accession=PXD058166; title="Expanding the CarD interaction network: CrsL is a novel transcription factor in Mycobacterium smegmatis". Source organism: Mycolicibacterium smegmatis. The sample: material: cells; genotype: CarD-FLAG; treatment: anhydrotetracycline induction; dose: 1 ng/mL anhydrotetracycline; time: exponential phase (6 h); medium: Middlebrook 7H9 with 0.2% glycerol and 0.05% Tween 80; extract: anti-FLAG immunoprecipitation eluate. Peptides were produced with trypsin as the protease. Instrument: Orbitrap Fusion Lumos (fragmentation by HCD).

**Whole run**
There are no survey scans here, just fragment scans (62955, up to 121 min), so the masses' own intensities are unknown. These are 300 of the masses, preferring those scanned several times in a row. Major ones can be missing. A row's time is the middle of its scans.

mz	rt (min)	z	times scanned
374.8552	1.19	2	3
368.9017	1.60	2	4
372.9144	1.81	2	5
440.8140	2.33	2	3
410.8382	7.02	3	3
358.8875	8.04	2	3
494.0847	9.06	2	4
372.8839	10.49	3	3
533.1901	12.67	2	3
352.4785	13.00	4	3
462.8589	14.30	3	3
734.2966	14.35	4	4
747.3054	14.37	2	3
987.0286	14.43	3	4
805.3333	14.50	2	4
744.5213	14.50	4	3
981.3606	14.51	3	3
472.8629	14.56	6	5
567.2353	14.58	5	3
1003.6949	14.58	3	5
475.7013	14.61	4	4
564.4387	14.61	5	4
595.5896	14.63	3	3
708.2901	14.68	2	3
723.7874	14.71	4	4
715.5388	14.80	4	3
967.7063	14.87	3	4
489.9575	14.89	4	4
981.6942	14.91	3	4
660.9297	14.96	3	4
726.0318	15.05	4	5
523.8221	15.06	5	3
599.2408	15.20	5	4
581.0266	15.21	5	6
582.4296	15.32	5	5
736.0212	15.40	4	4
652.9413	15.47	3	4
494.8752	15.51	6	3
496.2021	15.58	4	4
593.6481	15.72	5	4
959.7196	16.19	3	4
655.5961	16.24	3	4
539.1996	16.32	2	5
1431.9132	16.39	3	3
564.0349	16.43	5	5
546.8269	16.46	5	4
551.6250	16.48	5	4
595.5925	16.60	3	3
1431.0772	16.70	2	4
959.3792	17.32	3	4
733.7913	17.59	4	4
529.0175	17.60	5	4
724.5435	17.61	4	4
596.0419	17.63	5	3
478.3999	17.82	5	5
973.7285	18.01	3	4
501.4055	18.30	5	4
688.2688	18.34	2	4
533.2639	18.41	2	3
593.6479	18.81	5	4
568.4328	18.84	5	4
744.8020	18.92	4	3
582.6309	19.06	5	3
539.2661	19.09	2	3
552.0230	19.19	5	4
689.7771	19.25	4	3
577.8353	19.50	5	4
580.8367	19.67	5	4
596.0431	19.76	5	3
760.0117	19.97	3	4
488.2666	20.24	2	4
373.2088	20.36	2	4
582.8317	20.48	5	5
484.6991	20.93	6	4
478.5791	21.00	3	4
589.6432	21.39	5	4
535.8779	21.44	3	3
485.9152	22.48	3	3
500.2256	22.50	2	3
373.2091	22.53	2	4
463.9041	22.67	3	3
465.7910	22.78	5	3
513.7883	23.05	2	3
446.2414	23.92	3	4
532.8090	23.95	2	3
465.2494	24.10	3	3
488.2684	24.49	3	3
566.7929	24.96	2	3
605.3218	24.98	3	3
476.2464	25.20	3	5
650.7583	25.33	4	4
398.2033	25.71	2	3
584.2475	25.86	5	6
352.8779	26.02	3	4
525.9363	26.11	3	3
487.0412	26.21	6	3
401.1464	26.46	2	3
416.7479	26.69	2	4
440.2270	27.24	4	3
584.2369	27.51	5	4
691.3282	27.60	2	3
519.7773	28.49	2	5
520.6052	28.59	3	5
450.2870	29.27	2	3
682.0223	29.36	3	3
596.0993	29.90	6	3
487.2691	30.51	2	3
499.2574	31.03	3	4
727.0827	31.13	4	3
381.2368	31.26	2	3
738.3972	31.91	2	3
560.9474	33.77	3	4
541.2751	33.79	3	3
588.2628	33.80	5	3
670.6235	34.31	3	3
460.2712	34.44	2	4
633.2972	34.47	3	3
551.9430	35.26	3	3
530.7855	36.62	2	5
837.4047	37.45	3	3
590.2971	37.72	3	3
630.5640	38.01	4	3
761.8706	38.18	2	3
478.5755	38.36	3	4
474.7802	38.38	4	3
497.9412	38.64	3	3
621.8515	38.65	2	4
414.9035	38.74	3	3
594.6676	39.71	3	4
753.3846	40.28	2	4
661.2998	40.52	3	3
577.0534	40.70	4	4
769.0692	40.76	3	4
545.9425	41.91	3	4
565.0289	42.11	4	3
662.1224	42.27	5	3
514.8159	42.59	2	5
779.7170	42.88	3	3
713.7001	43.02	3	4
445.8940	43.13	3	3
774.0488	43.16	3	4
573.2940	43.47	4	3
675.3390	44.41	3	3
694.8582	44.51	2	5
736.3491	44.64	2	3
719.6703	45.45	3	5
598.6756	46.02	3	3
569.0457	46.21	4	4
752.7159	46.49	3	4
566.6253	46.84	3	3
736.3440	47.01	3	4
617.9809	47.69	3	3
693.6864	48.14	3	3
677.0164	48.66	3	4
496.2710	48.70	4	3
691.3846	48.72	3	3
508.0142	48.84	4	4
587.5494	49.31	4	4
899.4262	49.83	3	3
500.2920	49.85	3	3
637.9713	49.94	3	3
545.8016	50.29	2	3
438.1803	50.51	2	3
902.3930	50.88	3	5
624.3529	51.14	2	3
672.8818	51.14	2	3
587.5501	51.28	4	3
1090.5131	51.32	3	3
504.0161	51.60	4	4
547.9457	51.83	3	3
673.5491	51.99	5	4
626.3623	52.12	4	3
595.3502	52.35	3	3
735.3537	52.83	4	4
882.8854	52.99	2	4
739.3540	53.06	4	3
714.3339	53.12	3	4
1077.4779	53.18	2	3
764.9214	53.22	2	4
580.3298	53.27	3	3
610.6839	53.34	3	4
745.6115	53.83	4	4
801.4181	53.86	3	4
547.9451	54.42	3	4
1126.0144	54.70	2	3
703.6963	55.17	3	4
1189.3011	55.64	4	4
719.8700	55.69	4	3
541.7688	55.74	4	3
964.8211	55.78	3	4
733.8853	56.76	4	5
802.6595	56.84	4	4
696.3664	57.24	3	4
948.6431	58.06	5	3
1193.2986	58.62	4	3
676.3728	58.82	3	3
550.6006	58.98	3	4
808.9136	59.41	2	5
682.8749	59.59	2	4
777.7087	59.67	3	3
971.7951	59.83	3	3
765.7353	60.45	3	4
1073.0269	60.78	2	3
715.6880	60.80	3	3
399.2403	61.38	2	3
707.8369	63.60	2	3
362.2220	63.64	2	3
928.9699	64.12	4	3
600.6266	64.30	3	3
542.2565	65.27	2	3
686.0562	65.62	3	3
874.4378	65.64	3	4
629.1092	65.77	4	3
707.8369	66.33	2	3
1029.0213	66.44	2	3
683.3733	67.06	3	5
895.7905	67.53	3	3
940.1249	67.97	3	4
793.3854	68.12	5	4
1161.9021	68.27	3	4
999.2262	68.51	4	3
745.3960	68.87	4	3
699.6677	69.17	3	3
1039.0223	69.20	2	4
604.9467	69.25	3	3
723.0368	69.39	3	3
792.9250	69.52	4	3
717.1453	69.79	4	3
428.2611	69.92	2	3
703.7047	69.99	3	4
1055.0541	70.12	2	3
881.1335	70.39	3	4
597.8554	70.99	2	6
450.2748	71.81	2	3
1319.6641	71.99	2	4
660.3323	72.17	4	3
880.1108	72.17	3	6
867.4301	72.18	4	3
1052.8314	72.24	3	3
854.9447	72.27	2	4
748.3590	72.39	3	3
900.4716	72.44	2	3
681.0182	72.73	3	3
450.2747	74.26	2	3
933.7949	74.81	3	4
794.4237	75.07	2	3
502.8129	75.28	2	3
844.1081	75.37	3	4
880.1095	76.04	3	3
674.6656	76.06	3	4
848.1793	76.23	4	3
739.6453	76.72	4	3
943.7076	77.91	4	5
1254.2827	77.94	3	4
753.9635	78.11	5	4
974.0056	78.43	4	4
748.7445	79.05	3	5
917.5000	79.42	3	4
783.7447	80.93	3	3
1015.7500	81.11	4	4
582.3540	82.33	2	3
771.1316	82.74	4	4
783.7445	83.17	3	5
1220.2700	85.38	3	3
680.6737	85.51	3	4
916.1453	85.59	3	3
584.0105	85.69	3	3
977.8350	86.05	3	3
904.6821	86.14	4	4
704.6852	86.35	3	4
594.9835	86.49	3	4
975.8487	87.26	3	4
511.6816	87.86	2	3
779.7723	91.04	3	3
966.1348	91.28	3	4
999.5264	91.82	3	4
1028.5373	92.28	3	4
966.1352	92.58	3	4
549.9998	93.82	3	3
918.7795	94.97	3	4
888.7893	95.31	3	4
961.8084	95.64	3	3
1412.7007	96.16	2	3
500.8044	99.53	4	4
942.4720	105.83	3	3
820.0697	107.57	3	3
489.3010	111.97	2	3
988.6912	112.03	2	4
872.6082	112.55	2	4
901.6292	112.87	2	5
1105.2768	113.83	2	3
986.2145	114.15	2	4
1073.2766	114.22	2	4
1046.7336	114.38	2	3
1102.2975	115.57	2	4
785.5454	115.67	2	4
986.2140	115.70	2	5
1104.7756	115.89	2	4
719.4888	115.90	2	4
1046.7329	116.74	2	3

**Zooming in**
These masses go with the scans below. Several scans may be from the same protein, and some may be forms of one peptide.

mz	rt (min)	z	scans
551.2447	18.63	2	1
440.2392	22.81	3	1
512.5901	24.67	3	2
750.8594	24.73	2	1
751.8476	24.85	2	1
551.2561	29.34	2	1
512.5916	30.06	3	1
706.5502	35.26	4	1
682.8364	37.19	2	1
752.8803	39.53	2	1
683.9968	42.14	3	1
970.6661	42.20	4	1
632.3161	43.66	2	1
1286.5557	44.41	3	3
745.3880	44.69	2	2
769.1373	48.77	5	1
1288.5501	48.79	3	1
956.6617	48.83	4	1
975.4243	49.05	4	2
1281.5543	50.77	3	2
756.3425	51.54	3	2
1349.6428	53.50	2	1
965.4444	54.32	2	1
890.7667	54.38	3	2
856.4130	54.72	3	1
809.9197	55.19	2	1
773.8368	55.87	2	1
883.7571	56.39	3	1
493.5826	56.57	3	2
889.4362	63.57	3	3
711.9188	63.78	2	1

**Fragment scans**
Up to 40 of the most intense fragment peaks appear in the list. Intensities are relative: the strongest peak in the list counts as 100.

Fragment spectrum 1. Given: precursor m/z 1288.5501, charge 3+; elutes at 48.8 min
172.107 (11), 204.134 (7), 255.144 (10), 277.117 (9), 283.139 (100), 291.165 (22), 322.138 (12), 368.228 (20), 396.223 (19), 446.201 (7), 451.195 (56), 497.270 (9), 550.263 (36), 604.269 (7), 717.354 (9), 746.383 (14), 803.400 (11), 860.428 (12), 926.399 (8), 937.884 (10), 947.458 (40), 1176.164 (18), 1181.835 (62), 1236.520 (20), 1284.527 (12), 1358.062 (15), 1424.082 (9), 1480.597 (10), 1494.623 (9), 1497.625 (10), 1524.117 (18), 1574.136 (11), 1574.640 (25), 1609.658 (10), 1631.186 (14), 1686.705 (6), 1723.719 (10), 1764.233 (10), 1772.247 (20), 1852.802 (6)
Top hit: SAYPGQITSNMFC[+57.0215]AGYLEGGKDSC[+57.0215]QGDSGGPVVC[+57.0215]SGK and a sodium ion in place of a proton (+21.982 Da), position not fixed by the fragments (low)
Peak annotations: 283.14 = int PGQ | 451.20 = y4+ | 947.46 = y10+ | 550.26 = y5+ | 1574.64 = y30++ isotope | 291.17 = y3+ | 396.22 = int PGQI | 746.38 = y7+ | 860.43 = y9+ | 322.14 = b3+ | 1574.14 = y30++ | 803.40 = y8+ | 1609.66 = y16+ | 1494.62 = y15+ | 497.27 = int PGQIT | 717.35 = b7+ | 926.40 = y19++ | 446.20 = int YPGQ | 604.27 = b6+ | 204.13 = y2+

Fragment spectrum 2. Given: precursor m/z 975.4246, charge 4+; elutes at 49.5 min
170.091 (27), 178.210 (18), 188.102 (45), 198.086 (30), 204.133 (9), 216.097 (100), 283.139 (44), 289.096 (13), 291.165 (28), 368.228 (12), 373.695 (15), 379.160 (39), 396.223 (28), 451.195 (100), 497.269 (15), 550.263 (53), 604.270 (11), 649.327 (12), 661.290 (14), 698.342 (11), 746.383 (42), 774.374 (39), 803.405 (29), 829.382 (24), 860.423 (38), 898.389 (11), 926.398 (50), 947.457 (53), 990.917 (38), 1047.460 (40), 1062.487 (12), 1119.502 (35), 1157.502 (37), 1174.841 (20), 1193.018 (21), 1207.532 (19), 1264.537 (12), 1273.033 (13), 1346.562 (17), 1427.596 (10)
Top hit: [+57.0215]-SAYPGQITSNMFC[+57.0215]AGYLEGGKDSC[+57.0215]QGDSGGPVVC[+57.0215]SGK (medium)
Peak annotations: 451.20 = y4+ | 216.10 = b2+ | 947.46 = y10+ | 550.26 = y5+ | 926.40 = y19++ | 188.10 = a2+ | 283.14 = int PGQ | 746.38 = y7+ | 1047.46 = y21++ | 379.16 = b3+ | 774.37 = b7+ | 860.42 = y9+ | 990.92 = y20++ | 1157.50 = y23++ | 1119.50 = y12+ | 198.09 = b2-H2O+ | 803.41 = y8+ | 291.17 = y3+ | 396.22 = int PGQI | 1193.02 = y24++ | 1207.53 = b11+ | 1346.56 = y26++ | 497.27 = int PGQIT | 373.70 = y7++ | 661.29 = b6+ | 1273.03 = y25++ | 289.10 = int C[+57.0215]Q | 1062.49 = y11+ | 649.33 = y6+ | 204.13 = y2+

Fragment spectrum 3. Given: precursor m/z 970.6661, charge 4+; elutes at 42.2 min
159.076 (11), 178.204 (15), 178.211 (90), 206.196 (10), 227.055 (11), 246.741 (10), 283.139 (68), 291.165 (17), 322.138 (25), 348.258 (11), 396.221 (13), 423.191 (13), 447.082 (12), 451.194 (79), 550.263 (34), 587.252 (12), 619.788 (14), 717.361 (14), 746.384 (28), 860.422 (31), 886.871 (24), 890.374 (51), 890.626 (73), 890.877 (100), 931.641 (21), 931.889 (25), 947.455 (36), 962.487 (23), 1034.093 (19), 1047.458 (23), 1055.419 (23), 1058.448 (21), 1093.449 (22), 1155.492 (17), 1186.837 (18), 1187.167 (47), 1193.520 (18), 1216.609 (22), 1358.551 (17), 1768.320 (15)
Top hit: SAYPGQITSNM[+15.9949]FC[+57.0215]AGYLEGGKDSC[+57.0215]QGDSGGPVVC[+57.0215]SGK, carrying a sodium ion in place of a proton (+21.982 Da) at an undetermined site (very low)
Peak annotations: 890.88 = y34++++ 2nd isotope | 451.19 = y4+ | 890.63 = y34++++ isotope | 283.14 = int PGQ | 890.37 = y34++++ | 1187.17 = y34+++ isotope | 947.46 = y10+ | 550.26 = y5+ | 860.42 = y9+ | 746.38 = y7+ | 322.14 = b3+ | 1058.45 = y21++ | 1186.84 = y34+++ | 291.17 = y3+ | 717.36 = b7+ | 396.22 = int PGQI | 159.08 = b2+

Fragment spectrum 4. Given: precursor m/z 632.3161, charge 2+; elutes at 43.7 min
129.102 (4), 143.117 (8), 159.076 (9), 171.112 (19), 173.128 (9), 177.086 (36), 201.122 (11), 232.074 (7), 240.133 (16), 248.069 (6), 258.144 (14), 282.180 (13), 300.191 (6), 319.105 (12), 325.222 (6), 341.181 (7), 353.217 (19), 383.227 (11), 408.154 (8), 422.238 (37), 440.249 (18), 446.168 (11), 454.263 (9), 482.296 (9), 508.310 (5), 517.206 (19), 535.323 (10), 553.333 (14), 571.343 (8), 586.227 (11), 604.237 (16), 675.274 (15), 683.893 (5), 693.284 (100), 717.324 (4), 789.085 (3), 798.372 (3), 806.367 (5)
Top hit: VASISLPTSC[+57.0215]ASA (high)
Peak annotations: 693.28 = y7+ | 177.09 = y2+ | 171.11 = b2+ | 517.21 = int PTSC[+57.0215]A | 353.22 = b4-H2O+ | 440.25 = b5-H2O+ | 240.13 = b3-H2O+ | 604.24 = int PTSC[+57.0215]AS | 675.27 = y7-H2O+ | 258.14 = b3+ | 553.33 = b6-H2O+ | 319.11 = int SC[+57.0215]A | 446.17 = int PTSC[+57.0215] | 201.12 = int SI | 173.13 = int SI-CO | 159.08 = y2-H2O+ | 408.15 = y4+ | 143.12 = a2+ | 571.34 = b6+ | 232.07 = int C[+57.0215]A | 248.07 = int SC[+57.0215] | 806.37 = y8+

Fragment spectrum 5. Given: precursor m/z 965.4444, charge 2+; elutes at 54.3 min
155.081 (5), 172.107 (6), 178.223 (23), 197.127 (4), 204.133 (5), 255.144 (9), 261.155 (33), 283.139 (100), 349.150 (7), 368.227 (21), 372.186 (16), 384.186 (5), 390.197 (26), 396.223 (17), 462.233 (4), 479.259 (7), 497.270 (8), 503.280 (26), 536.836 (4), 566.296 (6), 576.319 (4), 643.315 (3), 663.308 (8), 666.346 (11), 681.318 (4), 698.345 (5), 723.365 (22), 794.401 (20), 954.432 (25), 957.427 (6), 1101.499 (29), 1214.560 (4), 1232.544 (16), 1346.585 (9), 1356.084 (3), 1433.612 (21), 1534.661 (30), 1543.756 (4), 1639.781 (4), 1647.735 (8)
Top hit: PGQITSNMFC[+57.0215]AGYLEGGK (high)
Peak annotations: 283.14 = b3+ | 261.16 = y3+ | 1534.66 = y14+ | 1101.50 = y10+ | 503.28 = y5+ | 390.20 = y4+ | 954.43 = y9+ | 723.37 = y7+ | 1433.61 = y13+ | 368.23 = a4+ | 794.40 = y8+ | 396.22 = b4+ | 372.19 = y4-H2O+ | 1232.54 = y11+ | 666.35 = y6+ | 1346.59 = y12+ | 255.14 = a3+ | 497.27 = b5+ | 1647.74 = y15+ | 479.26 = b5-H2O+ | 566.30 = b6-H2O+ | 155.08 = b2+ | 204.13 = y2+ | 698.35 = b7+ | 681.32 = b7-NH3+

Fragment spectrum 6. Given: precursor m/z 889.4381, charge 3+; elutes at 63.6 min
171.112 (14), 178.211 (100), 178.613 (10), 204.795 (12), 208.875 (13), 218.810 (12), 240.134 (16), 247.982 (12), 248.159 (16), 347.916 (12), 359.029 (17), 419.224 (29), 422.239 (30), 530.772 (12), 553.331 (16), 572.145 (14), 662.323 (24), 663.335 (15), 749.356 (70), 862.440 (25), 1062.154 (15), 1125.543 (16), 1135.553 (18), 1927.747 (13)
Top hit: VASISLPTSC[+57.0215]ASAGTQC[+57.0215]LISGWGNTK (fairly high)
Peak annotations: 749.36 = y7+ | 419.22 = y4+ | 862.44 = y8+ | 662.32 = y6+ | 1135.55 = y10+ | 553.33 = b6-H2O+ | 240.13 = b3-H2O+ | 248.16 = y2+ | 171.11 = b2+

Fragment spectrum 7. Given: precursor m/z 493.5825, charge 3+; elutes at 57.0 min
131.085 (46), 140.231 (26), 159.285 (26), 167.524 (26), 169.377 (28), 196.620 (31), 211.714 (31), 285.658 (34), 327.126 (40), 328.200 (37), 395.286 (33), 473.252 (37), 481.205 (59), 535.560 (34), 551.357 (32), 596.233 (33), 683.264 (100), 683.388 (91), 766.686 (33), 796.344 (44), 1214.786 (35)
Top hit: C[+57.0215]LKAPILSDSSC[+57.0215]K (high)
Peak annotations: 683.26 = y6+ | 683.39 = b6+ | 481.21 = y4+ | 796.34 = y7+ | 473.25 = b4+ | 285.66 = b5++ | 596.23 = y5+

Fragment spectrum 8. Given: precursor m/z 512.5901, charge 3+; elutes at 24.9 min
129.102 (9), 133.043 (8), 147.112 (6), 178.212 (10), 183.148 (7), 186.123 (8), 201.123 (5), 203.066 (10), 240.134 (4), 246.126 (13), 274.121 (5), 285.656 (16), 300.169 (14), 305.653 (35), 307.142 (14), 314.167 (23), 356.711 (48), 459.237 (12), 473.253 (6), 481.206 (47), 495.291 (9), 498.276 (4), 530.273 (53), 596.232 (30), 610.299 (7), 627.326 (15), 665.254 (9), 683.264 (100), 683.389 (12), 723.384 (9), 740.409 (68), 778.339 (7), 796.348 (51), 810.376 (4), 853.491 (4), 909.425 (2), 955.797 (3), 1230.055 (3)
Compared with scan 7, this peptide measures about 57.02 Da heavier. Shared peaks include scan 7's y4+, y5+, y6+ and y7+. Moved by the same mass, divided by the ion's charge: scan 7's b4+ to 530.27, b5++ to 314.17, b6+ to 740.41.
Top hit: C[+57.0215]LK[+57.0215]APILSDSSC[+57.0215]K (low); alternatively [+57.0215]-C[+57.0215]LKAPILSDSSC[+57.0215]K (very low)
Same sequence; the site is what is uncertain.
Peak annotations (best match): 683.26 = y6+ | 740.41 = b6+ | 530.27 = b4+ | 796.35 = y7+ | 481.21 = y4+ | 305.65 = b5-NH3++ | 596.23 = y5+ | 314.17 = b5++ | 627.33 = b5+ | 307.14 = y2+ | 246.13 = a2+ | 459.24 = b3+ | 203.07 = int SD | 723.38 = b6-NH3+ | 129.10 = y1-H2O+ | 665.25 = y6-H2O+ | 133.04 = a1+ | 778.34 = y7-H2O+ | 610.30 = b5-NH3+ | 147.11 = y1+ | 274.12 = b2+ | 201.12 = int LS | 853.49 = b7+ | 909.43 = y8+

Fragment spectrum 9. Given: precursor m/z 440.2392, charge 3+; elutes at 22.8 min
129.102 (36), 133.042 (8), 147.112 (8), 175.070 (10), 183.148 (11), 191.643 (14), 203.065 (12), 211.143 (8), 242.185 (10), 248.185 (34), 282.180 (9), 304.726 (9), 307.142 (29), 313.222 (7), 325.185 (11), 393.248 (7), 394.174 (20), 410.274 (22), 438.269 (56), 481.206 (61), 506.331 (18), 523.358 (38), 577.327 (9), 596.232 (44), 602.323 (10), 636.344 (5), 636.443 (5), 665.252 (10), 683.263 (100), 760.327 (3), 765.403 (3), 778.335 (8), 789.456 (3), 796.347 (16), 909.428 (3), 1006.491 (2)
Against scan 7, the neutral mass is about 160.03 Da lighter. Recurring here: that scan's y4+, y5+, y6+ and y7+. Moved by the same mass: that scan's b4+ to 313.22 (b3+ here), b6+ to 523.36 (b5+ here).
Top hit: LKAPILSDSSC[+57.0215]K (high)
Peak annotations: 683.26 = y6+ | 481.21 = y4+ | 596.23 = y5+ | 523.36 = b5+ | 129.10 = y1-H2O+ | 307.14 = y2+ | 410.27 = b4+ | 394.17 = y3+ | 506.33 = b5-NH3+ | 796.35 = y7+ | 203.07 = int SD | 183.15 = int PI-CO | 665.25 = y6-H2O+ | 175.07 = int SS | 242.19 = b2+ | 282.18 = int API | 133.04 = imm. C(cam) | 211.14 = int PI | 778.34 = y7-H2O+ | 147.11 = y1+ | 393.25 = b4-NH3+ | 313.22 = b3+ | 636.44 = b6+ | 909.43 = y8+ | 1006.49 = y9+

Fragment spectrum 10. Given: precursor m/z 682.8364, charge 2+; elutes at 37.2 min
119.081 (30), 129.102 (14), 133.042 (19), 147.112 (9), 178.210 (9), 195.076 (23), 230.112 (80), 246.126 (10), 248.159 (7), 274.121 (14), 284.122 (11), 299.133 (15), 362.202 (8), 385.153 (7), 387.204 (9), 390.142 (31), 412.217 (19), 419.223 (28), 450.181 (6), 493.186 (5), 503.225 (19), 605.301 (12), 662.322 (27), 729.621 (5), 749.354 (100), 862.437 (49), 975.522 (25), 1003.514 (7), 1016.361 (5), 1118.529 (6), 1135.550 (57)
Relative to scan 6, the neutral mass is about 1301.63 Da lighter. The peaks in common include that scan's y2+, y4+, y6+, y7+, y8+ and y10+.
Top hit: TQC[+57.0215]LISGWGNTK (high)
Peak annotations: 749.35 = y7+ | 230.11 = b2+ | 1135.55 = y10+ | 862.44 = y8+ | 390.14 = b3+ | 419.22 = y4+ | 662.32 = y6+ | 975.52 = y9+ | 133.04 = imm. C(cam) | 503.23 = b4+ | 129.10 = y1-H2O+ | 274.12 = int C[+57.0215]L | 605.30 = y5+ | 246.13 = int C[+57.0215]L-CO | 387.20 = int C[+57.0215]LI | 147.11 = y1+ | 362.20 = y3+ | 248.16 = y2+ | 1118.53 = y10-NH3+

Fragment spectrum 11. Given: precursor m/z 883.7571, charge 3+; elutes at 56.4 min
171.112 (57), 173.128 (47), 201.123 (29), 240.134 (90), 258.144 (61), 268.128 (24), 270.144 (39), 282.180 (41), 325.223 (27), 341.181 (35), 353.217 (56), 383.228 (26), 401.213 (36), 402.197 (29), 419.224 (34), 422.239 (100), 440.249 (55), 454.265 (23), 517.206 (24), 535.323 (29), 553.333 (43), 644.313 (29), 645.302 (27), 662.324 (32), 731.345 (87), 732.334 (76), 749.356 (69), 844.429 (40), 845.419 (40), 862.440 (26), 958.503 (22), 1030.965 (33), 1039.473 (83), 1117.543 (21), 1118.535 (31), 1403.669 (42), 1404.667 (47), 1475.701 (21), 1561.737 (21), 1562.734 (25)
Top hit: no reliable match

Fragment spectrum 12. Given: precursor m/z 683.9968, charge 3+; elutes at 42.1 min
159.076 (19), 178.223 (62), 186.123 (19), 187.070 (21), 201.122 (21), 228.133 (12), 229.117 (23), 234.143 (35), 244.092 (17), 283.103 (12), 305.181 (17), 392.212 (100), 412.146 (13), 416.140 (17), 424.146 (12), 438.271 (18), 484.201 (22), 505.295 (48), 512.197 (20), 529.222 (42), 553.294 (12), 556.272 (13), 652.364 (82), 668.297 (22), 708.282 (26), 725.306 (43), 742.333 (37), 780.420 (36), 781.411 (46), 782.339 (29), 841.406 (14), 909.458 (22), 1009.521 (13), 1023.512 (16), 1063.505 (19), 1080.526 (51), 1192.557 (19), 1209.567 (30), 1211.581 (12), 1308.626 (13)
Top hit: GEDNINVVEGNEQFISASK (high)
Peak annotations: 392.21 = y4+ | 652.36 = y6+ | 1080.53 = y10+ | 505.30 = y5+ | 725.31 = b7-NH3+ | 529.22 = b5+ | 742.33 = b7+ | 780.42 = y7+ | 234.14 = y2+ | 1209.57 = y11+ | 229.12 = int VE | 909.46 = y8+ | 201.12 = int IS | 187.07 = b2+ | 512.20 = b5-NH3+ | 159.08 = a2+ | 1063.51 = y10-NH3+ | 305.18 = y3+ | 416.14 = b4+ | 244.09 = int NE | 1023.51 = y9+ | 841.41 = b8+ | 1308.63 = y12+ | 228.13 = int NI

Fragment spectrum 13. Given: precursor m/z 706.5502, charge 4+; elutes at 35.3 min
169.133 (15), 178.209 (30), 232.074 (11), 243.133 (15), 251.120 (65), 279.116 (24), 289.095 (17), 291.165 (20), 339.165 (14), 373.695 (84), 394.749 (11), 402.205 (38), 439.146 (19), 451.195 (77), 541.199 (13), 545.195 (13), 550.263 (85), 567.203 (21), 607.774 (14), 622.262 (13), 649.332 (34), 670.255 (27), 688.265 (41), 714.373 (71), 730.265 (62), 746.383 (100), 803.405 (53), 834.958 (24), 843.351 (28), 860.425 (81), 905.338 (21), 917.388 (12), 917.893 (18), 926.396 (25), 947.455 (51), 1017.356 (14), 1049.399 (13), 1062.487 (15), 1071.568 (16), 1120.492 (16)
Top hit: MFC[+57.0215]AGYLEGGKDSC[+57.0215]QGDSGGPVVC[+57.0215]SGK (high)
Peak annotations: 746.38 = y7+ | 550.26 = y5+ | 373.70 = y7++ | 860.43 = y9+ | 451.20 = y4+ | 251.12 = a2+ | 730.27 = b6+ | 803.41 = y8+ | 947.46 = y10+ | 402.21 = y8++ | 649.33 = y6+ | 843.35 = b7+ | 926.40 = y19++ | 279.12 = b2+ | 567.20 = b5+ | 291.17 = y3+ | 439.15 = b3+ | 917.89 = y19-NH3++ | 289.10 = int C[+57.0215]Q | 1062.49 = y11+ | 243.13 = int LE | 917.39 = y19-H2O++ | 232.07 = int C[+57.0215]A

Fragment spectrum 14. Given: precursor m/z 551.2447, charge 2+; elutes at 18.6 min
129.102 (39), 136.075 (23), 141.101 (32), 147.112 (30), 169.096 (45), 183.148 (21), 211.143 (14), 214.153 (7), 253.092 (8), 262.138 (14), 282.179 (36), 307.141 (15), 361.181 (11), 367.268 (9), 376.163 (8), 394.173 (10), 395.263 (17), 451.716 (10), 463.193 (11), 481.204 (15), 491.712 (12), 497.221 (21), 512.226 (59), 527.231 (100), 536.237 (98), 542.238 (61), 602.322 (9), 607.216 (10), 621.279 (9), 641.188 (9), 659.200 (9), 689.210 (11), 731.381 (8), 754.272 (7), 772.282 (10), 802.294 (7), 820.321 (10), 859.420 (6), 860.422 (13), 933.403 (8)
Relative to scan 9, this peptide measures about 217.22 Da lighter. Recurring here: that scan's y1+, y2+, y3+ and y4+.
Top hit: APILSDSSC[+57.0215]K with an aluminium ion in place of three protons (+23.958 Da) (unlocalised) (fairly high)
Peak annotations: 542.24 = parent-H2O++ | 169.10 = b2+ | 129.10 = y1-H2O+ | 282.18 = b3+ | 141.10 = a2+ | 147.11 = y1+ | 395.26 = b4+ | 307.14 = y2+ | 481.20 = y4+ | 463.19 = y4-H2O+ | 689.21 = y6-H2O+ | 394.17 = y3+ | 367.27 = a4+ | 621.28 = b6+ | 376.16 = y3-H2O+ | 802.29 = y7-H2O+

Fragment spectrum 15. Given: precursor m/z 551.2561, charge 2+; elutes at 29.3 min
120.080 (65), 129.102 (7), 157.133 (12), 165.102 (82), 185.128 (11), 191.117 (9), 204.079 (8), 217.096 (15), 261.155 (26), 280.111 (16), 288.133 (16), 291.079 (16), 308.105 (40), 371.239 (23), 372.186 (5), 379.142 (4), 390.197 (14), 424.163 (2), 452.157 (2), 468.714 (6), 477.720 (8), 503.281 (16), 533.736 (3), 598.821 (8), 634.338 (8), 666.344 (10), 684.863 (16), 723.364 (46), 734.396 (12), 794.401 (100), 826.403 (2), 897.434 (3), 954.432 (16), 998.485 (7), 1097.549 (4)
Compared with scan 5, this peptide measures about 828.38 Da lighter. Shared peaks include that scan's y3+, y4+, y5+, y6+, y7+, y8+ and y9+.
Top hit: FC[+57.0215]AGYLEGGK (high)
Peak annotations: 794.40 = y8+ | 120.08 = imm. F | 723.36 = y7+ | 308.11 = b2+ | 261.16 = y3+ | 503.28 = y5+ | 280.11 = a2+ | 954.43 = y9+ | 390.20 = y4+ | 666.34 = y6+ | 477.72 = y9++ | 129.10 = y1-H2O+ | 468.71 = y9-H2O++ | 372.19 = y4-H2O+ | 379.14 = b3+ | 452.16 = int C[+57.0215]AGY

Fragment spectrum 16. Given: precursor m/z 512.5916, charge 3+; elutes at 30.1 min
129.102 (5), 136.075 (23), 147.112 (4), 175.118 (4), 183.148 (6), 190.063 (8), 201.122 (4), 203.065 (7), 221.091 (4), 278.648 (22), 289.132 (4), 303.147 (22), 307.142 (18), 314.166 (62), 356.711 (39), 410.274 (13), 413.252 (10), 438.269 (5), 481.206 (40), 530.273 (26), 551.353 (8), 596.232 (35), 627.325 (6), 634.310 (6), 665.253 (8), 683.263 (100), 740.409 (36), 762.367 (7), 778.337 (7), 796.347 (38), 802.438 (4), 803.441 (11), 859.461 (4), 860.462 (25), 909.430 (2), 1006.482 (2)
Compared with scan 7, this peptide measures about 57.03 Da heavier. The peaks in common include that scan's y4+, y5+, y6+ and y7+. Moved by the same mass, divided by the ion's charge: that scan's b4+ to 530.27, b5++ to 314.17, b6+ to 740.41.
Top hit: [+57.0215]-C[+57.0215]LKAPILSDSSC[+57.0215]K (medium); alternatively C[+57.0215]LK[+57.0215]APILSDSSC[+57.0215]K (very low)
Same sequence; the site is what is uncertain.
Peak annotations (best match): 683.26 = y6+ | 314.17 = b5++ | 481.21 = y4+ | 796.35 = y7+ | 740.41 = b6+ | 596.23 = y5+ | 530.27 = b4+ | 303.15 = a2+ | 307.14 = y2+ | 410.27 = int LKAP | 665.25 = y6-H2O+ | 190.06 = a1+ | 778.34 = y7-H2O+ | 203.07 = int SD | 627.33 = b5+ | 129.10 = y1-H2O+ | 147.11 = y1+ | 289.13 = y2-H2O+ | 201.12 = int LS | 909.43 = y8+ | 1006.48 = y9+

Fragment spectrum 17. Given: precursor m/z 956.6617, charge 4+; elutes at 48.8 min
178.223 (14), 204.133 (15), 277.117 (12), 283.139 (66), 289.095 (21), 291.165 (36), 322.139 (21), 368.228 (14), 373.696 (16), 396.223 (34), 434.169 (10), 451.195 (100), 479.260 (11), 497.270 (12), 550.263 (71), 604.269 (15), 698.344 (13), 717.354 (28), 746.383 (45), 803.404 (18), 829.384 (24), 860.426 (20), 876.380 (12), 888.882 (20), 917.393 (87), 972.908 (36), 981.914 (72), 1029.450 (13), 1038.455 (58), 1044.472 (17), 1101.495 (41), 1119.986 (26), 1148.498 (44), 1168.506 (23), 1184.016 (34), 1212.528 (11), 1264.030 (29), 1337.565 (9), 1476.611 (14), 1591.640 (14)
Top hit: SAYPGQITSNMFC[+57.0215]AGYLEGGKDSC[+57.0215]QGD[-18.0106]SGGPVVC[+57.0215]SGK (low); alternatively SAYPGQITSNMFC[+57.0215]AGYLEGGKDSC[+57.0215]QGDS[-18.0106]GGPVVC[+57.0215]SGK (low)
Same sequence; the site is what is uncertain.
Peak annotations (best match): 451.20 = y4+ | 917.39 = y19++ | 981.91 = y20++ | 550.26 = y5+ | 283.14 = int PGQ | 1038.46 = y21++ | 746.38 = y7+ | 1148.50 = y23++ | 1101.50 = y12+ | 972.91 = y20-H2O++ | 291.17 = y3+ | 396.22 = int PGQI | 1184.02 = y24++ | 1264.03 = y25++ | 717.35 = b7+ | 1119.99 = y22++ | 322.14 = b3+ | 289.10 = int C[+57.0215]Q | 888.88 = y18++ | 860.43 = y9+ | 803.40 = y8+ | 1044.47 = y11+ | 373.70 = y7++ | 604.27 = b6+ | 204.13 = y2+ | 1591.64 = y16+ | 1476.61 = y15+ | 1029.45 = y21-H2O++ | 497.27 = int PGQIT | 876.38 = y34++++ | 1212.53 = y13-NH3+ | 434.17 = y4-NH3+ | 1337.57 = y26++

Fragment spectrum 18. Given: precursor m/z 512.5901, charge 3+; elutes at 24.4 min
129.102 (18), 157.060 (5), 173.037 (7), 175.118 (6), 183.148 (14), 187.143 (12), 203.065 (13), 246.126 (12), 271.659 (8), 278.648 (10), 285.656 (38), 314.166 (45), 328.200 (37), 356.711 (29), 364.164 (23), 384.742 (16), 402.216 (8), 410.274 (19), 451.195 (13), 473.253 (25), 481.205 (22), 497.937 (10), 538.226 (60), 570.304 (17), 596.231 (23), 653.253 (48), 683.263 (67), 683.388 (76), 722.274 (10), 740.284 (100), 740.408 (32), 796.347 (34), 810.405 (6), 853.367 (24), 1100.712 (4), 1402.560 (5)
Top hit: no reliable match

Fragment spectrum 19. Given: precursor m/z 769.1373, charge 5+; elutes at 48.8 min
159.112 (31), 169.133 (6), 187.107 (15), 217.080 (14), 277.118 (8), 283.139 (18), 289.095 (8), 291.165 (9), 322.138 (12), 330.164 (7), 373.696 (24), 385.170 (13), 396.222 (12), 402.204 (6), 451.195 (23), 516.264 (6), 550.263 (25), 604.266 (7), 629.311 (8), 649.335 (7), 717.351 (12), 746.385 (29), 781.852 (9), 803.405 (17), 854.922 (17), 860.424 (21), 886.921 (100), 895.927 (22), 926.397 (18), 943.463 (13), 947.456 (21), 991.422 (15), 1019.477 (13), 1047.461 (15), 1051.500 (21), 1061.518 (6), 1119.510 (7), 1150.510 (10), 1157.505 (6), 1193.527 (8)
Against scan 13, the neutral mass is about 1018.48 Da heavier. Shared peaks include that scan's y6+, y7+, y7++, y8+, y8++, y9+, y10+ and y19++.
Top hit: SAYPGQITSNMFC[+57.0215]AGYLEGGKDSC[+57.0215]QGDSGGPVVC[+57.0215]SGK (fairly high)
Peak annotations: 746.39 = y7+ | 550.26 = y5+ | 373.70 = y7++ | 451.20 = y4+ | 947.46 = y10+ | 860.42 = y9+ | 283.14 = int PGQ | 926.40 = y19++ | 803.41 = y8+ | 187.11 = y2-NH3+ | 1047.46 = y21++ | 1019.48 = b10+ | 322.14 = b3+ | 717.35 = b7+ | 396.22 = int PGQI | 1150.51 = b11+ | 291.17 = y3+ | 289.10 = int C[+57.0215]Q | 649.34 = y6+ | 1119.51 = y12+ | 604.27 = b6+ | 1157.51 = y23++ | 402.20 = y8++

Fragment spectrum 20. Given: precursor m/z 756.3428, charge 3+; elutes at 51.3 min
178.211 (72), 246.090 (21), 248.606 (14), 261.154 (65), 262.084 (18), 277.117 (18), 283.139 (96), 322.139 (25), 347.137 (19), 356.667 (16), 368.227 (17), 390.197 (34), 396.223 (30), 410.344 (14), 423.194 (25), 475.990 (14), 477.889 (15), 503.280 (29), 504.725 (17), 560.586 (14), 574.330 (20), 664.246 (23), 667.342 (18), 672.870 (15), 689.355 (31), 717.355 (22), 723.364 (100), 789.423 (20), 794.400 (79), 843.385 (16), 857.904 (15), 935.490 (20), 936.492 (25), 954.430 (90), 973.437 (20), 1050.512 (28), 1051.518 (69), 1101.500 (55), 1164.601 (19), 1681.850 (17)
Compared with scan 5, the neutral mass is about 337.13 Da heavier. The peaks in common include scan 5's y3+, y4+, y5+, y7+, y8+, y9+ and y10+.
Top hit: SAYPGQITSNM[+15.9949]FC[+57.0215]AGYLEGGK (fairly high)
Peak annotations: 723.36 = y7+ | 283.14 = int PGQ | 954.43 = y9+ | 794.40 = y8+ | 261.15 = y3+ | 1101.50 = y10+ | 390.20 = y4+ | 396.22 = int PGQI | 503.28 = y5+ | 322.14 = b3+ | 717.36 = b7+ | 973.44 = y18++ | 262.08 = int NM[+15.9949]
Apparently also in the isolation window: MNTLDFVDQASLR, charge 2, m/z 755.37; its peaks: 246.09 = b2+ | 347.14 = b3+ | 574.33 = y5+ | 689.36 = y6+ | 935.49 = y8+ | 1050.51 = y9+

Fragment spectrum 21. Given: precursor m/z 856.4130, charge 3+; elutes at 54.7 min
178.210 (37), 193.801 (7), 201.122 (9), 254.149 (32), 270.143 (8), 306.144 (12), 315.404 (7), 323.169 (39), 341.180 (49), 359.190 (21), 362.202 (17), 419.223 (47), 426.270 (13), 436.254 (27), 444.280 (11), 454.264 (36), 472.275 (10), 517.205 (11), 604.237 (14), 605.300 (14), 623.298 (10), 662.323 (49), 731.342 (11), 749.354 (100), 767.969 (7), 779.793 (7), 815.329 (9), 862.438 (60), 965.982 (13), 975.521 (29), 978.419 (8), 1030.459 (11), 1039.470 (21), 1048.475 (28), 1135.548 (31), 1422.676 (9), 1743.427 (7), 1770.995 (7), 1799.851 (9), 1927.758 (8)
Compared with scan 6, this peptide measures about 99.08 Da lighter. Recurring here: scan 6's y4+, y6+, y7+, y8+ and y10+.
Top hit: ASISLPTSC[+57.0215]ASAGTQC[+57.0215]LISGWGNTK (fairly high)
Peak annotations: 749.35 = y7+ | 862.44 = y8+ | 341.18 = b4-H2O+ | 662.32 = y6+ | 419.22 = y4+ | 454.26 = b5-H2O+ | 254.15 = b3-H2O+ | 1135.55 = y10+ | 975.52 = y9+ | 1048.48 = y20++ | 1039.47 = y20-H2O++ | 359.19 = b4+ | 362.20 = y3+ | 604.24 = int PTSC[+57.0215]AS | 605.30 = y5+ | 517.21 = int PTSC[+57.0215]A | 444.28 = a5+ | 731.34 = y7-H2O+ | 623.30 = y11-H2O++ | 472.28 = b5+ | 201.12 = int SI

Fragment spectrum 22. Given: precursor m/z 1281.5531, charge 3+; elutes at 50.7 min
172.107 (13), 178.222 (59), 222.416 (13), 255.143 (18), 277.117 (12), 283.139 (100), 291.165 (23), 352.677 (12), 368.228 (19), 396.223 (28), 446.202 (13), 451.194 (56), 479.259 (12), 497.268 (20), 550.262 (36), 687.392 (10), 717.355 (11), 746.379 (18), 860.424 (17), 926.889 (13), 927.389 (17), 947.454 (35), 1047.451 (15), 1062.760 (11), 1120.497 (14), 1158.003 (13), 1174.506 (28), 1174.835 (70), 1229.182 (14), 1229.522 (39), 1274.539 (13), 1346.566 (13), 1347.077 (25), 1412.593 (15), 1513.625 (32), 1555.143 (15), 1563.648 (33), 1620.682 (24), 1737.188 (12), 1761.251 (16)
Top hit: SAYPGQITSNMFC[+57.0215]AGYLEGGKDSC[+57.0215]Q[+0.9840]GDSGGPVVC[+57.0215]SGK (low); alternatively SAYPGQITSN[+0.9840]MFC[+57.0215]AGYLEGGKDSC[+57.0215]QGDSGGPVVC[+57.0215]SGK (very low)
Same sequence; the site is what is uncertain.
Peak annotations (best match): 283.14 = int PGQ | 451.19 = y4+ | 550.26 = y5+ | 947.45 = y10+ | 1563.65 = y30++ | 396.22 = int PGQI | 1174.51 = b22++ | 1347.08 = y26++ | 291.17 = y3+ | 497.27 = int PGQIT | 746.38 = y7+ | 927.39 = y19++ isotope | 860.42 = y9+ | 1761.25 = y34++ | 1412.59 = y27++ | 1555.14 = y30-NH3++ | 1120.50 = y22-H2O++ | 446.20 = int YPGQ | 926.89 = y19++ | 1158.00 = y23++ | 717.36 = b7+

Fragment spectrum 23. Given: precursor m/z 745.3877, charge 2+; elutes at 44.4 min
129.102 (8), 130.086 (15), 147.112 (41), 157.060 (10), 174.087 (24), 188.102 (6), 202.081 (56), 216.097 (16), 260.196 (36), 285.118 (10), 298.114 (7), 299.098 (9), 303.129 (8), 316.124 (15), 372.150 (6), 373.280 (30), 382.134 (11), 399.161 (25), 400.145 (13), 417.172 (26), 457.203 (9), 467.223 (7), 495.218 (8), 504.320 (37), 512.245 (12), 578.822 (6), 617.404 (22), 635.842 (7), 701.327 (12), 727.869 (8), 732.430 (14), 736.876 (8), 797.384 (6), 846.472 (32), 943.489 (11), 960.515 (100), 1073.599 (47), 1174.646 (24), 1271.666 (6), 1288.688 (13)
Top hit: NSNTLNNDIMLIK (high)
Peak annotations: 960.52 = y8+ | 202.08 = b2+ | 1073.60 = y9+ | 147.11 = y1+ | 504.32 = y4+ | 260.20 = y2+ | 846.47 = y7+ | 373.28 = y3+ | 417.17 = b4+ | 399.16 = b4-H2O+ | 1174.65 = y10+ | 174.09 = a2+ | 617.40 = y5+ | 216.10 = int NT | 130.09 = y1-NH3+ | 316.12 = b3+ | 732.43 = y6+ | 400.15 = b4-NH3+ | 1288.69 = y11+ | 512.25 = b5-H2O+ | 943.49 = y8-NH3+ | 285.12 = int SNT-H2O | 299.10 = b3-NH3+ | 457.20 = int LNND | 129.10 = y1-H2O+ | 303.13 = int SNT | 736.88 = parent-NH3++ | 635.84 = y11-H2O++ | 298.11 = b3-H2O+ | 1271.67 = y11-NH3+ | 188.10 = int NT-CO | 578.82 = y10-H2O++

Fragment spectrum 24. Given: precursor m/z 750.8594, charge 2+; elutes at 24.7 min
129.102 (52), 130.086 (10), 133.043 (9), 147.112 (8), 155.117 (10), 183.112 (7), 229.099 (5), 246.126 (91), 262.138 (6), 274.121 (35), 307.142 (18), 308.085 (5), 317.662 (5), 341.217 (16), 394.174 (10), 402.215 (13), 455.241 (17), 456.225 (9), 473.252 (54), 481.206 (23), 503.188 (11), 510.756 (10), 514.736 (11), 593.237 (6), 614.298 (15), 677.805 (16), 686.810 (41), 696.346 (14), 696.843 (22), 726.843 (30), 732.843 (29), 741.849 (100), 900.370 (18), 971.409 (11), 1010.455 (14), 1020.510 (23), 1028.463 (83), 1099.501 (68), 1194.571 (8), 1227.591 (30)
Against scan 9, this peptide measures about 182.01 Da heavier. Recurring here: that scan's y1+, y2+, y3+ and y4+.
Top hit: C[+57.0215]LKAPILSDSSC[+57.0215]K with a sodium ion in place of a proton (+21.982 Da); the site is not settled (fairly high)
Peak annotations: 741.85 = parent-H2O++ | 246.13 = a2+ | 1028.46 = y9+ | 1099.50 = y10+ | 473.25 = b4+ | 129.10 = y1-H2O+ | 274.12 = b2+ | 1227.59 = y11+ | 1020.51 = b9+ | 481.21 = y4+ | 307.14 = y2+ | 455.24 = b4-H2O+ | 677.81 = b12++ | 614.30 = y11++ | 1010.46 = y9-H2O+ | 402.22 = b3+ | 514.74 = y9++ | 130.09 = y1-NH3+ | 394.17 = y3+ | 510.76 = b9++ | 133.04 = a1+ | 456.23 = b4-NH3+ | 147.11 = y1+ | 1194.57 = b11+

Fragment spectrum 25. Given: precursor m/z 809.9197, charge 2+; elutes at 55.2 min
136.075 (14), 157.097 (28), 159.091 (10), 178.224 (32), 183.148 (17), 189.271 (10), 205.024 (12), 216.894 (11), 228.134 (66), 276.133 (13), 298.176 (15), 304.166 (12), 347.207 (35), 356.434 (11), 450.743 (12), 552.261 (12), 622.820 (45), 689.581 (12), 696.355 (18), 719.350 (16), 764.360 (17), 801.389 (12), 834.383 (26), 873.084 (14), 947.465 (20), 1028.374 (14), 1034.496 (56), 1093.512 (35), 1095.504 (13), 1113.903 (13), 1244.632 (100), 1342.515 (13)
Top hit: VGAFPISIDSAELDGK (fairly high)
Peak annotations: 1244.63 = y12+ | 228.13 = b3+ | 1034.50 = y10+ | 622.82 = y12++ | 157.10 = b2+ | 834.38 = y8+ | 947.47 = y9+ | 696.36 = y13++ | 719.35 = y7+ | 298.18 = int PIS | 276.13 = int GAF

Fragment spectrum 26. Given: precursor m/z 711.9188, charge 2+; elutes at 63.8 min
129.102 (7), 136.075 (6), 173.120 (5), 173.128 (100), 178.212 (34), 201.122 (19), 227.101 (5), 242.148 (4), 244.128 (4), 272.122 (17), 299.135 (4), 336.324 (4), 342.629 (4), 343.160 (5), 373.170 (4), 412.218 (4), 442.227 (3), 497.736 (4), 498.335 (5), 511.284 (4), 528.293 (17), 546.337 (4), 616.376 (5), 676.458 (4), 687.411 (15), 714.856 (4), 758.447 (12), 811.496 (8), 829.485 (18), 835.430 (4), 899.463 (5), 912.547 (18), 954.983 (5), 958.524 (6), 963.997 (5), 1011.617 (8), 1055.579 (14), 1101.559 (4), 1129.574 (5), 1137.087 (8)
Top hit: SPGGLVTALEPLLR (fairly high)
Peak annotations: 912.55 = y8+ | 1011.62 = y9+ | 811.50 = y7+ | 498.34 = y4+ | 299.14 = b4+ | 511.28 = b6+ | 412.22 = b5+

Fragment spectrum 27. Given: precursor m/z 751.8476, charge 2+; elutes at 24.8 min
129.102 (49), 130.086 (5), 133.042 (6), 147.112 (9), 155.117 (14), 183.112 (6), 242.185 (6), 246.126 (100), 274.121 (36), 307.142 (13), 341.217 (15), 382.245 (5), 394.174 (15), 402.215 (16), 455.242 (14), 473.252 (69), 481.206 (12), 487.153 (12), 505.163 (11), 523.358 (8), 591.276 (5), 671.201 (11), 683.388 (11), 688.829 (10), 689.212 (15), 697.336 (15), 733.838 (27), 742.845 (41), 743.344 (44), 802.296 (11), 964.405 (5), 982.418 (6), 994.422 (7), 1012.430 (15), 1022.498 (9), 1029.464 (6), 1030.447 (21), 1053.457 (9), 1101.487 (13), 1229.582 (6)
Against scan 7, this peptide measures about 23.95 Da heavier. Shared peaks include that scan's b4+, b6+ and y4+.
Top hit: C[+57.0215]LKAPILSDSSC[+57.0215]K plus an aluminium ion in place of three protons (+23.958 Da), site not determined (fairly high)
Peak annotations: 246.13 = a2+ | 473.25 = b4+ | 129.10 = y1-H2O+ | 743.34 = parent-H2O++ isotope | 742.85 = parent-H2O++ | 274.12 = b2+ | 1030.45 = y9+ | 402.22 = b3+ | 689.21 = y6-H2O+ | 1012.43 = y9-H2O+ | 394.17 = y3+ | 455.24 = b4-H2O+ | 307.14 = y2+ | 1101.49 = y10+ | 481.21 = y4+ | 683.39 = b6+ | 802.30 = y7-H2O+ | 147.11 = y1+ | 1022.50 = b9+ | 133.04 = a1+ | 242.19 = int LK | 1229.58 = y11+ | 130.09 = y1-NH3+

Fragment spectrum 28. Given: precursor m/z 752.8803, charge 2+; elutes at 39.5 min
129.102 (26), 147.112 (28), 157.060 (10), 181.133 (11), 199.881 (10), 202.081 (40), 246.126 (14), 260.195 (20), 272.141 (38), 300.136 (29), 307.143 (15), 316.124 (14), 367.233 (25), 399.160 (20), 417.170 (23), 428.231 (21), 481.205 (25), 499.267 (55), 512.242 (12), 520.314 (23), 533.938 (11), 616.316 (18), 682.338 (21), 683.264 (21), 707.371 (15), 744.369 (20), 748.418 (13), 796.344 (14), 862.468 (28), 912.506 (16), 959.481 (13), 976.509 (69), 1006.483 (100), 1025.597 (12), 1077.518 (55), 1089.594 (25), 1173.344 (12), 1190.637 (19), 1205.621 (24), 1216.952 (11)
Compared with scan 7, this peptide measures about 26.02 Da heavier. Shared peaks include that scan's y4+, y6+ and y7+. Shifted by that mass: that scan's b4+ to 499.27.
Top hit: [+26.0157]-C[+57.0215]LKAPILSDSSC[+57.0215]K (fairly high)
Peak annotations: 1006.48 = y9+ | 499.27 = b4+ | 1077.52 = y10+ | 272.14 = a2+ | 300.14 = b2+ | 147.11 = y1+ | 129.10 = y1-H2O+ | 481.21 = y4+ | 1205.62 = y11+ | 428.23 = b3+ | 683.26 = y6+ | 744.37 = parent-NH3++ | 307.14 = y2+ | 796.34 = y7+

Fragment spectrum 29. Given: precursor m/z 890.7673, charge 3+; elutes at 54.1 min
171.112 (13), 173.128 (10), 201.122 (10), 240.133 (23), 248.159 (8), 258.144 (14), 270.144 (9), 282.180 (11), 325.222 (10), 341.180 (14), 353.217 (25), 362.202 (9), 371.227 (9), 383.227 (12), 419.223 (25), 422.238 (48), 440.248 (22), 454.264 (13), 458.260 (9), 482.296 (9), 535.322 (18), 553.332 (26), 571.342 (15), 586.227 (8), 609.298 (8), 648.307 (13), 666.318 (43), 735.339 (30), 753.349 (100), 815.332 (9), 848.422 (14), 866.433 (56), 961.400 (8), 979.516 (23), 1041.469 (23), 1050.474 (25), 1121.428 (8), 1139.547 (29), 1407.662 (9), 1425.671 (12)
Compared with scan 6, the neutral mass is about 3.99 Da heavier. Shared peaks include scan 6's b2+, y2+ and y4+. Shifted by that mass: scan 6's y6+ to 666.32, y7+ to 753.35, y8+ to 866.43, y10+ to 1139.55.
Top hit: VASISLPTSC[+57.0215]ASAGTQC[+57.0215]LISGW[+3.9949]GNTK (fairly high)
Peak annotations: 753.35 = y7+ | 866.43 = y8+ | 666.32 = y6+ | 735.34 = y7-H2O+ | 1139.55 = y10+ | 553.33 = b6-H2O+ | 1050.47 = y20++ | 353.22 = b4-H2O+ | 419.22 = y4+ | 240.13 = b3-H2O+ | 979.52 = y9+ | 1041.47 = y20-H2O++ | 440.25 = b5-H2O+ | 571.34 = b6+ | 848.42 = y8-H2O+ | 258.14 = b3+ | 171.11 = b2+ | 648.31 = y6-H2O+ | 1425.67 = y13+ | 201.12 = int SI | 173.13 = int SI-CO | 362.20 = y3+ | 371.23 = b4+ | 1407.66 = y13-H2O+ | 458.26 = b5+ | 248.16 = y2+ | 609.30 = y5+

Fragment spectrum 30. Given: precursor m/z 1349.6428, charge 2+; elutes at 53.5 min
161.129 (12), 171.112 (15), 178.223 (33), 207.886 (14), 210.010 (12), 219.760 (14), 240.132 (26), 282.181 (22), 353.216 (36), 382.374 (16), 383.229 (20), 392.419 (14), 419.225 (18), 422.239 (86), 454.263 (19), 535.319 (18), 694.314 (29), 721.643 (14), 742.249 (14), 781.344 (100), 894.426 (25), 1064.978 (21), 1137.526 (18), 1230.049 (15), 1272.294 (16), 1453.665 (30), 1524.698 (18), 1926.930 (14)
Top hit: VASISLPTSC[+57.0215]ASAGTQC[+57.0215]LISGW[+31.9898]GNTK (low)
Peak annotations: 781.34 = y7+ | 353.22 = b4-H2O+ | 1453.67 = y13+ | 694.31 = y6+ | 240.13 = b3-H2O+ | 894.43 = y8+ | 419.23 = y4+ | 1524.70 = y14+ | 171.11 = b2+

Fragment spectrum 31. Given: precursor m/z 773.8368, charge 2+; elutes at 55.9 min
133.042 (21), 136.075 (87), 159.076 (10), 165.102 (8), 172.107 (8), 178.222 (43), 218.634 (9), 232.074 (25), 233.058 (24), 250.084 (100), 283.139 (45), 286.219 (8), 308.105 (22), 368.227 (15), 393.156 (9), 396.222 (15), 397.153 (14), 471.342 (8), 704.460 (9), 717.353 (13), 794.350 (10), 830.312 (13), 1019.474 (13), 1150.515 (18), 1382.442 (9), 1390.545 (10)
Against scan 19, this peptide measures about 2294.99 Da lighter. Shared peaks include scan 19's b7+, b10+ and b11+.
Top hit: SAYPGQITSNMFC[+57.0215]A (fairly high)
Peak annotations: 250.08 = y2+ | 136.08 = imm. Y | 283.14 = int PGQ | 232.07 = y2-H2O+ | 308.11 = int FC[+57.0215] | 133.04 = imm. C(cam) | 1150.52 = b11+ | 396.22 = int PGQI | 397.15 = y3+ | 830.31 = y7+ | 1019.47 = b10+ | 717.35 = b7+ | 159.08 = b2+ | 393.16 = int NMF

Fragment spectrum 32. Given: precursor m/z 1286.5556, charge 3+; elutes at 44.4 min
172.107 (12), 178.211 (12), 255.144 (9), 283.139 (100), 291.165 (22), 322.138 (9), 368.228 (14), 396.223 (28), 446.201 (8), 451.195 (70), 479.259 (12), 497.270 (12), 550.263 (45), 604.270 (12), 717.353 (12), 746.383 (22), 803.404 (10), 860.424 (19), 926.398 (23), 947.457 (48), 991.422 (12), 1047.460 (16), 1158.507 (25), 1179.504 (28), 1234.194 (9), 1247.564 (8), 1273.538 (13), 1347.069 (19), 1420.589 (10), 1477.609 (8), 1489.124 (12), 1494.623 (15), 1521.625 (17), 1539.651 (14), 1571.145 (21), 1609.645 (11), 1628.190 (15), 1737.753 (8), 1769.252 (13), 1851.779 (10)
Against scan 19, the neutral mass is about 15.99 Da heavier. The peaks in common include that scan's y4+, y5+, y7+, y8+, y9+, y10+, y19++ and y21++.
Top hit: SAYPGQITSNM[+15.9949]FC[+57.0215]AGYLEGGKDSC[+57.0215]QGDSGGPVVC[+57.0215]SGK (fairly high)
Peak annotations: 283.14 = int PGQ | 451.20 = y4+ | 947.46 = y10+ | 550.26 = y5+ | 1179.50 = y34+++ | 396.22 = int PGQI | 926.40 = y19++ | 291.17 = y3+ | 746.38 = y7+ | 1571.15 = y30++ | 860.42 = y9+ | 1047.46 = y21++ | 1494.62 = y15+ | 717.35 = b7+ | 604.27 = b6+ | 497.27 = int PGQIT | 1609.65 = y16+ | 1851.78 = y19+ | 803.40 = y8+ | 322.14 = b3+ | 1737.75 = y17+ | 1247.56 = y13+ | 1477.61 = y15-NH3+ | 446.20 = int YPGQ

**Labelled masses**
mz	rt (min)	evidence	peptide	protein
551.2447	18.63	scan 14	APILSDSSC[+57.0215]K with an aluminium ion in place of three protons (+23.958 Da) (unlocalised)	PRSS1 of Bos taurus, a contaminant
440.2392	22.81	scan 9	LKAPILSDSSC[+57.0215]K	PRSS1 of Bos taurus, a contaminant
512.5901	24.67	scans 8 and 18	C[+57.0215]LK[+57.0215]APILSDSSC[+57.0215]K (site uncertain)	PRSS1 of Bos taurus, a contaminant
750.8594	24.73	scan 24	C[+57.0215]LKAPILSDSSC[+57.0215]K, carrying a sodium ion in place of a proton (+21.982 Da) at an undetermined site	PRSS1 of Bos taurus, a contaminant
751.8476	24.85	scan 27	C[+57.0215]LKAPILSDSSC[+57.0215]K + an aluminium ion in place of three protons (+23.958 Da) (site open)	PRSS1 of Bos taurus, a contaminant
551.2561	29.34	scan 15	FC[+57.0215]AGYLEGGK	PRSS1 of Bos taurus, a contaminant
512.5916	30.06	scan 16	[+57.0215]-C[+57.0215]LKAPILSDSSC[+57.0215]K (uncertain)	PRSS1 of Bos taurus, a contaminant, if the peptide is right
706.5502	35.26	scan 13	MFC[+57.0215]AGYLEGGKDSC[+57.0215]QGDSGGPVVC[+57.0215]SGK	PRSS1 of Bos taurus, a contaminant
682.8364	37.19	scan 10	TQC[+57.0215]LISGWGNTK	PRSS1 of Bos taurus, a contaminant
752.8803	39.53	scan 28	[+26.0157]-C[+57.0215]LKAPILSDSSC[+57.0215]K	PRSS1 of Bos taurus, a contaminant
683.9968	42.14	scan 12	GEDNINVVEGNEQFISASK	PRSS1 of Bos taurus, a contaminant
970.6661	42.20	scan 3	SAYPGQITSNM[+15.9949]FC[+57.0215]AGYLEGGKDSC[+57.0215]QGDSGGPVVC[+57.0215]SGK and a sodium ion in place of a proton (+21.982 Da), position not fixed by the fragments (only a guess)	PRSS1 of Bos taurus, a contaminant, if the peptide is right
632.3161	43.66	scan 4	VASISLPTSC[+57.0215]ASA	PRSS1 of Bos taurus, a contaminant
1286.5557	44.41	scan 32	SAYPGQITSNM[+15.9949]FC[+57.0215]AGYLEGGKDSC[+57.0215]QGDSGGPVVC[+57.0215]SGK	PRSS1 of Bos taurus, a contaminant
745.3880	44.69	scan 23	NSNTLNNDIMLIK	PRSS1 of Bos taurus, a contaminant
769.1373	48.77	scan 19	SAYPGQITSNMFC[+57.0215]AGYLEGGKDSC[+57.0215]QGDSGGPVVC[+57.0215]SGK	PRSS1 of Bos taurus, a contaminant
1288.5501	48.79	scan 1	SAYPGQITSNMFC[+57.0215]AGYLEGGKDSC[+57.0215]QGDSGGPVVC[+57.0215]SGK, carrying a sodium ion in place of a proton (+21.982 Da) at an undetermined site (only a guess)	PRSS1 of Bos taurus, a contaminant, if the peptide is right
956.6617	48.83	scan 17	SAYPGQITSNMFC[+57.0215]AGYLEGGKDSC[+57.0215]QGD[-18.0106]SGGPVVC[+57.0215]SGK (site uncertain)	PRSS1 of Bos taurus, a contaminant
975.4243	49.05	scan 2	[+57.0215]-SAYPGQITSNMFC[+57.0215]AGYLEGGKDSC[+57.0215]QGDSGGPVVC[+57.0215]SGK (uncertain)	PRSS1 of Bos taurus, a contaminant, if the peptide is right
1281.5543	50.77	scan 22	SAYPGQITSNMFC[+57.0215]AGYLEGGKDSC[+57.0215]Q[+0.9840]GDSGGPVVC[+57.0215]SGK (only a guess)	PRSS1 of Bos taurus, a contaminant, if the peptide is right
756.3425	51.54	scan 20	SAYPGQITSNM[+15.9949]FC[+57.0215]AGYLEGGK	PRSS1 of Bos taurus, a contaminant
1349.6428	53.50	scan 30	VASISLPTSC[+57.0215]ASAGTQC[+57.0215]LISGW[+31.9898]GNTK (only a guess)	PRSS1 of Bos taurus, a contaminant, if the peptide is right
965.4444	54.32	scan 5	PGQITSNMFC[+57.0215]AGYLEGGK	PRSS1 of Bos taurus, a contaminant
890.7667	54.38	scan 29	VASISLPTSC[+57.0215]ASAGTQC[+57.0215]LISGW[+3.9949]GNTK	PRSS1 of Bos taurus, a contaminant
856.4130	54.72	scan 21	ASISLPTSC[+57.0215]ASAGTQC[+57.0215]LISGWGNTK	PRSS1 of Bos taurus, a contaminant
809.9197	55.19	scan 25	VGAFPISIDSAELDGK	otsA
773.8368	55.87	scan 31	SAYPGQITSNMFC[+57.0215]A	PRSS1 of Bos taurus, a contaminant
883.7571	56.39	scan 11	not assigned	-
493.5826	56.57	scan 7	C[+57.0215]LKAPILSDSSC[+57.0215]K	PRSS1 of Bos taurus, a contaminant
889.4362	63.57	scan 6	VASISLPTSC[+57.0215]ASAGTQC[+57.0215]LISGWGNTK	PRSS1 of Bos taurus, a contaminant
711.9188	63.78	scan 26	SPGGLVTALEPLLR	otsA

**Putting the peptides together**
- Scans 4, 5, 6, 7, 8, 9, 10, 12, 13, 14, 15, 17, 19, 20, 21, 23, 24, 27, 28, 29, 31 and 32: 15 peptides of Serine protease 1 (PRSS1, P00760, Bos taurus), a common contaminant. These scans cover residues 74-92, 100-112, 123-148 and 160-209 of its 246 residues. Scans 1, 2, 3, 16, 22 and 30 may belong here too.
- Scans 25 and 26: 2 peptides of Trehalose-6-phosphate synthase (otsA, A0R4M9). These scans cover residues 40-53 and 246-261 of its 503 residues.